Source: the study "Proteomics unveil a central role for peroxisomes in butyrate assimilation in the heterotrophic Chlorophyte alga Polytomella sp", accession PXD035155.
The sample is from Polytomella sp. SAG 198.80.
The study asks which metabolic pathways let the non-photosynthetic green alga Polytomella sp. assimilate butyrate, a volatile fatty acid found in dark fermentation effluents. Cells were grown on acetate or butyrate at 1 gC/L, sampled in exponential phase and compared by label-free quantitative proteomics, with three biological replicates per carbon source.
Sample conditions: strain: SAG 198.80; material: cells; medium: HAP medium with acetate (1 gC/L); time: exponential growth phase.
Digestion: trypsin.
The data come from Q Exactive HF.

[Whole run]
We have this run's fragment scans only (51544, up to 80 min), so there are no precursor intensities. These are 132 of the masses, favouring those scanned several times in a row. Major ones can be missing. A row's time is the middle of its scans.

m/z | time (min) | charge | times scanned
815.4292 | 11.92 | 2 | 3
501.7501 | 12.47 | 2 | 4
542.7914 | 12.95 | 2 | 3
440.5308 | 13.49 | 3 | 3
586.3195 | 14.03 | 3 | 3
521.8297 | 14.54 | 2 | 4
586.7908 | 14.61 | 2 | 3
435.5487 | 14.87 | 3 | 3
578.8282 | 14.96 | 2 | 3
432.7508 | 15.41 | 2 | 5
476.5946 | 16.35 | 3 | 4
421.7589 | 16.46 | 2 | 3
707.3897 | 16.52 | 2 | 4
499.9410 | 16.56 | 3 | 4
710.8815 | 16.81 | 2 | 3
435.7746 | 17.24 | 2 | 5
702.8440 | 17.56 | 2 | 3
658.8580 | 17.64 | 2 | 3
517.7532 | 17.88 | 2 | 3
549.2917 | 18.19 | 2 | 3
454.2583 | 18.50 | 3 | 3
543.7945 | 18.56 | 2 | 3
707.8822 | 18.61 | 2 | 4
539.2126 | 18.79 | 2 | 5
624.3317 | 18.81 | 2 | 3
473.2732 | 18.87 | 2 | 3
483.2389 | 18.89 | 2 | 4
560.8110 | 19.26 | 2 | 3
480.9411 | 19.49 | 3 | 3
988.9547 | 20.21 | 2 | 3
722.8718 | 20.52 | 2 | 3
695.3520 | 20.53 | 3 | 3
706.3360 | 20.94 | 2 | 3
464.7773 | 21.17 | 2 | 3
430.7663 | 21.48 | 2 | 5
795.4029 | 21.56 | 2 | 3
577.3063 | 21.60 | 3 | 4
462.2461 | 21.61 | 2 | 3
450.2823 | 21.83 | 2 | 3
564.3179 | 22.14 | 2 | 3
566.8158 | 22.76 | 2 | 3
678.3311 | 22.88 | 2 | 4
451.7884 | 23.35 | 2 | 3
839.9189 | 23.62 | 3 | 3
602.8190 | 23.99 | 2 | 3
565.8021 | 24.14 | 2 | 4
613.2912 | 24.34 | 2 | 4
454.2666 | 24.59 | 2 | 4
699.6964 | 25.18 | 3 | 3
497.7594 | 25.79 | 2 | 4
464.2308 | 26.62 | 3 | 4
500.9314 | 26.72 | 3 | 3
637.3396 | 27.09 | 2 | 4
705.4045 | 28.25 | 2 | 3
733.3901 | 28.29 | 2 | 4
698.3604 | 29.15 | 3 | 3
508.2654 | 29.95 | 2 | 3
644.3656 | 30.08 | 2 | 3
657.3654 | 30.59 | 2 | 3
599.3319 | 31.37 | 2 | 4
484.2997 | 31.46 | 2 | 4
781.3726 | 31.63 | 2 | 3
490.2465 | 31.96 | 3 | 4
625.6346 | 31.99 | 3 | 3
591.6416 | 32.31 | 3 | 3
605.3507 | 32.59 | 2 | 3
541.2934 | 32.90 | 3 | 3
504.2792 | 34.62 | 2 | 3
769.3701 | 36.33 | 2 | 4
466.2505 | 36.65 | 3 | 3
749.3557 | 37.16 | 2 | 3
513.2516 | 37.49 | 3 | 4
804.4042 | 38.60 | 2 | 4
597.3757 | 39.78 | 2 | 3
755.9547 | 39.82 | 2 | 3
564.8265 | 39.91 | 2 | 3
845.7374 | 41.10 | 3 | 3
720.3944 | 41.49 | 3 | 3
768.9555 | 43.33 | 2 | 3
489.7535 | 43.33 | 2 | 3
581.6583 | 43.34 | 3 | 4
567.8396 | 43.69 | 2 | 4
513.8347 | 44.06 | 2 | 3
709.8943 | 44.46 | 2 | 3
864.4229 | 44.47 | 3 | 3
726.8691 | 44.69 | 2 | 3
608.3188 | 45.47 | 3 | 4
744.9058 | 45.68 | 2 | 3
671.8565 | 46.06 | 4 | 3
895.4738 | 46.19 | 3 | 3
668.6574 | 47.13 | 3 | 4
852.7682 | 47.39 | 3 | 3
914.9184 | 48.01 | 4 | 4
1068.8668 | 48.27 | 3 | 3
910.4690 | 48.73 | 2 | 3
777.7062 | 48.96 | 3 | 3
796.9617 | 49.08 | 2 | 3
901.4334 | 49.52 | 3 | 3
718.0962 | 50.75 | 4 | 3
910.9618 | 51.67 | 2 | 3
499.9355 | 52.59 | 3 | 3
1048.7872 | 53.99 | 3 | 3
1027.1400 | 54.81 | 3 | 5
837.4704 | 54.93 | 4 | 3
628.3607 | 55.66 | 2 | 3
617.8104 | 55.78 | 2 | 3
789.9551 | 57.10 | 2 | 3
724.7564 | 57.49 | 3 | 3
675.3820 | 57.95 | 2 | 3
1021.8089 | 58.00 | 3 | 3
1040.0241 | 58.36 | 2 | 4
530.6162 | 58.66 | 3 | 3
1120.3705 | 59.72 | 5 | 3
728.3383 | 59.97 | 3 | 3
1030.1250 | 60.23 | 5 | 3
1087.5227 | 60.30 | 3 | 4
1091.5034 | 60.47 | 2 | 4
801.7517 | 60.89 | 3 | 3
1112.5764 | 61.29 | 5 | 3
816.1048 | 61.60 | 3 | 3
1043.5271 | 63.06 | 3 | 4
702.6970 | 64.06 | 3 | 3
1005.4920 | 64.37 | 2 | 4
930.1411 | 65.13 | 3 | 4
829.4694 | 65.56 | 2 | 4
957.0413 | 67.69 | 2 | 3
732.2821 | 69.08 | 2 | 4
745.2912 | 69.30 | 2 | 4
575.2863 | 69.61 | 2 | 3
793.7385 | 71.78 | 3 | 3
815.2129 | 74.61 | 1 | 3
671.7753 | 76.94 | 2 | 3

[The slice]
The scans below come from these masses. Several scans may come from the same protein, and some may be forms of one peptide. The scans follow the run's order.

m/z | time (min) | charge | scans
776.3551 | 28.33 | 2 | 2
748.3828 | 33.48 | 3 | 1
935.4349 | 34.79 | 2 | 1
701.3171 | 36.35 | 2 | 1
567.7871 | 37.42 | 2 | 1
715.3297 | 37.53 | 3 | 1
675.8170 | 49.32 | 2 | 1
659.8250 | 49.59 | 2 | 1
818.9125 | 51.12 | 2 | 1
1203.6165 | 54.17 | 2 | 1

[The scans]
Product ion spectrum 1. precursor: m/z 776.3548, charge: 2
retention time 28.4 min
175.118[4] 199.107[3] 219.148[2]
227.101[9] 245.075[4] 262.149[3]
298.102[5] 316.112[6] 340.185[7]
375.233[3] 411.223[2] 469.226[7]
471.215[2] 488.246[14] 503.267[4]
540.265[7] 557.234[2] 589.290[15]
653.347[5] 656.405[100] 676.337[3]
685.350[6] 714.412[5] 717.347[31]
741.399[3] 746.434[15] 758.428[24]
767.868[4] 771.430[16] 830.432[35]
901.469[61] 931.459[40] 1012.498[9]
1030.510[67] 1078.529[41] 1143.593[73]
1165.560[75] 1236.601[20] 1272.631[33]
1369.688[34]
Top hit: EDAASFC(+57.02)DPALISR (very strong)
Source protein: Heat shock protein 90 (PPAR00522_LOCUS21961, A0A7S0YTP6, Polytomella parva)
Interpreted peaks: y6 at 656.405, y10 at 1165.560, y9 at 1078.529, y8 at 931.459, y11 at 1236.601, y7 at 771.430, b3 at 316.112, b3-H2O at 298.102, y1 at 175.118, b2 at 245.075, y2 at 262.149, y3 at 375.233

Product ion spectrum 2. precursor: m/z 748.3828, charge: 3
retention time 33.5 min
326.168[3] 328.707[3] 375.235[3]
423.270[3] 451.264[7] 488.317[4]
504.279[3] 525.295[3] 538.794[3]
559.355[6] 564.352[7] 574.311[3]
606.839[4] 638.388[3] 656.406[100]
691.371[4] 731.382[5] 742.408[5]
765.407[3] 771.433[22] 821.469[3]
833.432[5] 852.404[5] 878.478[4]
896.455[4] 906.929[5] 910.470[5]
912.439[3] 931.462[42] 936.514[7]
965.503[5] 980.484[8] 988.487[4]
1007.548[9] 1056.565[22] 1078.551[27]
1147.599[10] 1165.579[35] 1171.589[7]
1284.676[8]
Relative to scan 1, the neutral mass is about 691.43 Da heavier. Recurring here: scan 1's y3, y6, y7, y8 and y10. Shifted by that mass: that scan's b2 to 936.514 (b8 here), b3 to 1007.548 (b9 here).
Top hit: ISLHLKEDAASFC(+57.02)DPALISR (very strong)
Source protein: Heat shock protein 90 (PPAR00522_LOCUS21961, A0A7S0YTP6, Polytomella parva)
Interpreted peaks: y6 at 656.406, y8 at 931.462, y10 at 1165.579, y7 at 771.433, b11-H2O at 1147.599, b9 at 1007.548, b4 at 451.264, b5 at 564.352, b8 at 936.514, y5 at 559.355, y4 at 488.317, b11-H2O++ at 574.311, b9++ at 504.279, a4 at 423.270, y6++ at 328.707, y6-H2O at 638.388, y3 at 375.235

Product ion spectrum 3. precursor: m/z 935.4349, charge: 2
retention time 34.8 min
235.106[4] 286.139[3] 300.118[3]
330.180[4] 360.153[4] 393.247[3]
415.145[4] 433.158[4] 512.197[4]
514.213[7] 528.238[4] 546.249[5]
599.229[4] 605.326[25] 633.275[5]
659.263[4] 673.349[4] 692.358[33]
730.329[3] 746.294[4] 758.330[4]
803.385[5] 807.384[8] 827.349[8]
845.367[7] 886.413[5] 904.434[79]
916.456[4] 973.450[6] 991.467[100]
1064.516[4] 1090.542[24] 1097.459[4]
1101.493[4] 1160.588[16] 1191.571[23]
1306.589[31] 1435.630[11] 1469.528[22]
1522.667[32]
Top hit: FSISEDTVSPDSPDFVK (very strong)
Source protein: Heat shock protein 90 (PPAR00522_LOCUS21961, A0A7S0YTP6, Polytomella parva)
Interpreted peaks: y9 at 991.467, y8 at 904.434, y6 at 692.358, y14 at 1522.667, y5 at 605.326, y10 at 1090.542, y11 at 1191.571, y7 at 807.384, y9-H2O at 973.450, b5-H2O at 546.249, internal PDF at 360.153, internal DSPD at 415.145, b2 at 235.106, internal PDSPD at 512.197, b3-H2O at 330.180, internal PDSPDF at 659.263, internal SEDT at 433.158, internal SPD at 300.118, y3 at 393.247

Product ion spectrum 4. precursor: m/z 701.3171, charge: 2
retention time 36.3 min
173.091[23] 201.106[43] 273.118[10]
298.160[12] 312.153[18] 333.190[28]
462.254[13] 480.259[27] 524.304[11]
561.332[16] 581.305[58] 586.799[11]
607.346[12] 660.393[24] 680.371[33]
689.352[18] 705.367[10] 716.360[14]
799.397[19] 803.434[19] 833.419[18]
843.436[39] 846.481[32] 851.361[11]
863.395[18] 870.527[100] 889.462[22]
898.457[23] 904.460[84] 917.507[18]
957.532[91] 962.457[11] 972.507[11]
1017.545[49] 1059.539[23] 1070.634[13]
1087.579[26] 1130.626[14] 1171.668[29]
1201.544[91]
Top hit: AEGGEDYVTFWK (very strong)
Source protein: Heat shock protein 90 (PPAR00522_LOCUS21961, A0A7S0YTP6, Polytomella parva)
Interpreted peaks: y10 at 1201.544, y4 at 581.305, y6 at 843.436, y5 at 680.371, y2 at 333.190, y3 at 480.259, a2 at 173.091

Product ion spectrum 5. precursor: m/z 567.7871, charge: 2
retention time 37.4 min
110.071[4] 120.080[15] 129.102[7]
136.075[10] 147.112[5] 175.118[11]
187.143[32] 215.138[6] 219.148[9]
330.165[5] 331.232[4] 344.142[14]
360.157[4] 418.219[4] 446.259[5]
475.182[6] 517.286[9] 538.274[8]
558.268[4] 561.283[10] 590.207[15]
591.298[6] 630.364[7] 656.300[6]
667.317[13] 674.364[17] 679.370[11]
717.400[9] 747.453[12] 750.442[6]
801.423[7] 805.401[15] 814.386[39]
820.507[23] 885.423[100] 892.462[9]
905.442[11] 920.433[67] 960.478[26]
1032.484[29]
Top hit: TLDMLDDLAK (very strong)
Source protein: Heat shock protein 90 (PPAR00522_LOCUS21961, A0A7S0YTP6, Polytomella parva)
Interpreted peaks: y8 at 920.433, a2 at 187.143, y6 at 674.364, y7 at 805.401, internal LDD at 344.142, y5 at 561.283, y1-H2O at 129.102, b2 at 215.138, internal DMLD at 475.182, y4 at 446.259, y1 at 147.112, b3 at 330.165, internal LDM at 360.157, y3 at 331.232

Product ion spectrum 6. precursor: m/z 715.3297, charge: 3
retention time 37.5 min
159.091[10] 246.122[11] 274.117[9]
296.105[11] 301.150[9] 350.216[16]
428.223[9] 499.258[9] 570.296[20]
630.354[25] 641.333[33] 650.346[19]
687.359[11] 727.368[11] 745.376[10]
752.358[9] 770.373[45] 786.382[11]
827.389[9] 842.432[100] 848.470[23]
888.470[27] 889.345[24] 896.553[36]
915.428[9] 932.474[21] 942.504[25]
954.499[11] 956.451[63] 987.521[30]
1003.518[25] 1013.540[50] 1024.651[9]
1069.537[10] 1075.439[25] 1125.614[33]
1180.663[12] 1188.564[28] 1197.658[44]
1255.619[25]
Top hit: SWEDDKQWLWEAAAGSHK (very strong)
Source protein: Heat shock protein 90 (PPAR00522_LOCUS21961, A0A7S0YTP6, Polytomella parva)
Interpreted peaks: y9 at 956.451, y8 at 770.373, y7 at 641.333, b8 at 1075.439, y11 at 1255.619, y6 at 570.296, a2 at 246.122, W immonium at 159.091, y10 at 1069.537, y5 at 499.258, b2 at 274.117, y8-H2O at 752.358, y4 at 428.223

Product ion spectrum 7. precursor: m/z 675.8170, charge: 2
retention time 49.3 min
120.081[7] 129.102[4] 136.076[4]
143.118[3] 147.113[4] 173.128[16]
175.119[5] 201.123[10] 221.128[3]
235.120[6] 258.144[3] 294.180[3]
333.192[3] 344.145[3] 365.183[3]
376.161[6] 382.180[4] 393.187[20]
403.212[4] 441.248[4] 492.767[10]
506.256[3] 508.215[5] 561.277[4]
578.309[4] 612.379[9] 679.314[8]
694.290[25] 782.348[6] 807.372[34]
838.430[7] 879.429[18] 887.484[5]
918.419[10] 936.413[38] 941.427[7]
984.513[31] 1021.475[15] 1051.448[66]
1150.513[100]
Top hit: TVVDEIWDW(+31.99)R (strong)
Source protein: Heat shock protein 90 (PPAR00522_LOCUS21961, A0A7S0YTP6, Polytomella parva)
Interpreted peaks: y8 at 1150.513, y7 at 1051.448, y6 at 936.413, y5 at 807.372, y4 at 694.290, y2 at 393.187, a2 at 173.128, y6-H2O at 918.419, b2 at 201.123, y2-NH3 at 376.161, y1 at 175.119, y3 at 508.215, internal VDE at 344.145

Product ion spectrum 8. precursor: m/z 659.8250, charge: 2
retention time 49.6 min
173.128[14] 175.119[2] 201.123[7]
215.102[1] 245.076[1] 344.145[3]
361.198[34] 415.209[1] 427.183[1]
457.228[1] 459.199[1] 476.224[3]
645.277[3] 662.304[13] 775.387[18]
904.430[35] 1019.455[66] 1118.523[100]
Compared with scan 7, the neutral mass is about 31.98 Da lighter. Shared peaks include that scan's b2 and y1. Moved by the same mass: scan 7's y2 to 361.198, y3 to 476.224, y4 to 662.304, y5 to 775.387, y6 to 904.430.
Top hit: TVVDEIWDWR (very strong)
Source protein: Heat shock protein 90 (PPAR00522_LOCUS21961, A0A7S0YTP6, Polytomella parva)
Interpreted peaks: y8 at 1118.523, y7 at 1019.455, y6 at 904.430, y2 at 361.198, y5 at 775.387, a2 at 173.128, y4 at 662.304, b2 at 201.123, y4-NH3 at 645.277, y3 at 476.224, internal VDE at 344.145, y1 at 175.119, internal VD at 215.102, y3-NH3 at 459.199, internal DE at 245.076, internal VDEI at 457.228

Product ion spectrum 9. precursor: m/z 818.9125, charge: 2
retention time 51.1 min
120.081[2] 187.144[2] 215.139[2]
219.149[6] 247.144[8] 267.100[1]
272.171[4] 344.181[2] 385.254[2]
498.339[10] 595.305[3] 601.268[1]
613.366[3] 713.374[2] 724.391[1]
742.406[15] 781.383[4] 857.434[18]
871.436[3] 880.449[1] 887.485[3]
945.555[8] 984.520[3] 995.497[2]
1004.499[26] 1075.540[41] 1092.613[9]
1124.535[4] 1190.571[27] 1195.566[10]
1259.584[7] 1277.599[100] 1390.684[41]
Top hit: VFISDAFDEDLLPR (very strong)
Source protein: Heat shock protein 90 (PPAR00522_LOCUS21961, A0A7S0YTP6, Polytomella parva)
Interpreted peaks: y11 at 1277.599, y12 at 1390.684, y9 at 1075.540, y10 at 1190.571, y8 at 1004.499, y7 at 857.434, y6 at 742.406, y4 at 498.339, b2 at 247.144, y11-H2O at 1259.584, a2 at 219.149, y2 at 272.171, y5 at 613.366, F immonium at 120.081, y3 at 385.254, y6-H2O at 724.391
Probable co-eluting peptide: TLEVAEDVWAETFK (2+), giving b2 at 215.139, b3 at 344.181, y5 at 595.305, y6 at 781.383, y7 at 880.449, y10 at 1195.566

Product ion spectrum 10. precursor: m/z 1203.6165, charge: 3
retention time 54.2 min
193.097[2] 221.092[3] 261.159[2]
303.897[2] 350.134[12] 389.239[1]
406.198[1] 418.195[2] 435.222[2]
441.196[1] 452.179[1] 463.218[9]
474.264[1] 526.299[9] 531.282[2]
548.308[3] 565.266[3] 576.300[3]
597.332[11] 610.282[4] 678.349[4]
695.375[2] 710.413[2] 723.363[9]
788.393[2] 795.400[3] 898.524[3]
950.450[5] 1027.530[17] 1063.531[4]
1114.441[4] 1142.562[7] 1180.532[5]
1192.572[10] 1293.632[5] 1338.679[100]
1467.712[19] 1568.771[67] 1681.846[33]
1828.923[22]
Top hit: ASPFVEKLMAKGYEILFLTEPVDESTIAHLEK at M+3 (strong)
Source protein: Heat shock protein 90 (PPAR00522_LOCUS21961, A0A7S0YTP6, Polytomella parva)
Interpreted peaks: y12 at 1338.679, y14 at 1568.771, y15 at 1681.846, y16 at 1828.923, y13 at 1467.712, y9 at 1027.530, internal GYE at 350.134, y5 at 597.332, y4 at 526.299, internal GYEI at 463.218, y10 at 1142.562, internal GY at 221.092, y6 at 710.413, internal GY-CO at 193.097, internal LF at 261.159, internal EPVD at 441.196, y3 at 389.239, internal YEI at 406.198

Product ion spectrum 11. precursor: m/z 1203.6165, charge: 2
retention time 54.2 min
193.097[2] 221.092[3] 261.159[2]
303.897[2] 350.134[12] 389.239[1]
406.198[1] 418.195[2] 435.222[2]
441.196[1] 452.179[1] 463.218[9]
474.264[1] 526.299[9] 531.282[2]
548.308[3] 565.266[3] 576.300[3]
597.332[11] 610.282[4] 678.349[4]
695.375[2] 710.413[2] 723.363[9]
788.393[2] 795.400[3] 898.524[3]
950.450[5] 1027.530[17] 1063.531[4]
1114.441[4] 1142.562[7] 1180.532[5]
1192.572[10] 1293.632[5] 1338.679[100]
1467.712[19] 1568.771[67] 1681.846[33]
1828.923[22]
Top hit: GYEILFLTEPVDESTIAHLEK at M+2 (very strong)
Source protein: Heat shock protein 90 (PPAR00522_LOCUS21961, A0A7S0YTP6, Polytomella parva)
Interpreted peaks: y12 at 1338.679, y14 at 1568.771, y15 at 1681.846, y16 at 1828.923, y13 at 1467.712, y9 at 1027.530, b3 at 350.134, y5 at 597.332, y4 at 526.299, b4 at 463.218, b6 at 723.363, y10 at 1142.562, b2 at 221.092, b5 at 576.300, a5 at 548.308, y6 at 710.413, a6 at 695.375, a2 at 193.097, internal LF at 261.159, a4 at 435.222, internal EPVD at 441.196, y3 at 389.239, internal YEI at 406.198

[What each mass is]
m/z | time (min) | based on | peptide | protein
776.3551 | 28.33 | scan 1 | EDAASFC(+57.02)DPALISR | Heat shock protein 90 (A0A7S0YTP6)
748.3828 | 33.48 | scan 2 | ISLHLKEDAASFC(+57.02)DPALISR | Heat shock protein 90 (A0A7S0YTP6)
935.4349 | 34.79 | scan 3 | FSISEDTVSPDSPDFVK | Heat shock protein 90 (A0A7S0YTP6)
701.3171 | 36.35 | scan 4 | AEGGEDYVTFWK | Heat shock protein 90 (A0A7S0YTP6)
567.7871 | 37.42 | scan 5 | TLDMLDDLAK | Heat shock protein 90 (A0A7S0YTP6)
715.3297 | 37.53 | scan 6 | SWEDDKQWLWEAAAGSHK | Heat shock protein 90 (A0A7S0YTP6)
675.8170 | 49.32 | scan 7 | TVVDEIWDW(+31.99)R | Heat shock protein 90 (A0A7S0YTP6)
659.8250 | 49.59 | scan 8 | TVVDEIWDWR | Heat shock protein 90 (A0A7S0YTP6)
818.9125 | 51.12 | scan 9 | VFISDAFDEDLLPR | Heat shock protein 90 (A0A7S0YTP6)
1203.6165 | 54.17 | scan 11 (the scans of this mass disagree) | GYEILFLTEPVDESTIAHLEK at M+2 | Heat shock protein 90 (A0A7S0YTP6)

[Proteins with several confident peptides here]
- Scans 1, 2, 3, 4, 5, 6, 7, 8, 9, 10 and 11: 10 peptides of Heat shock protein 90 (PPAR00522_LOCUS21961, A0A7S0YTP6, Polytomella parva). These scans cover residues 52-86, 91-110, 168-177, 256-269, 309-330 and 413-444 of its 613 residues.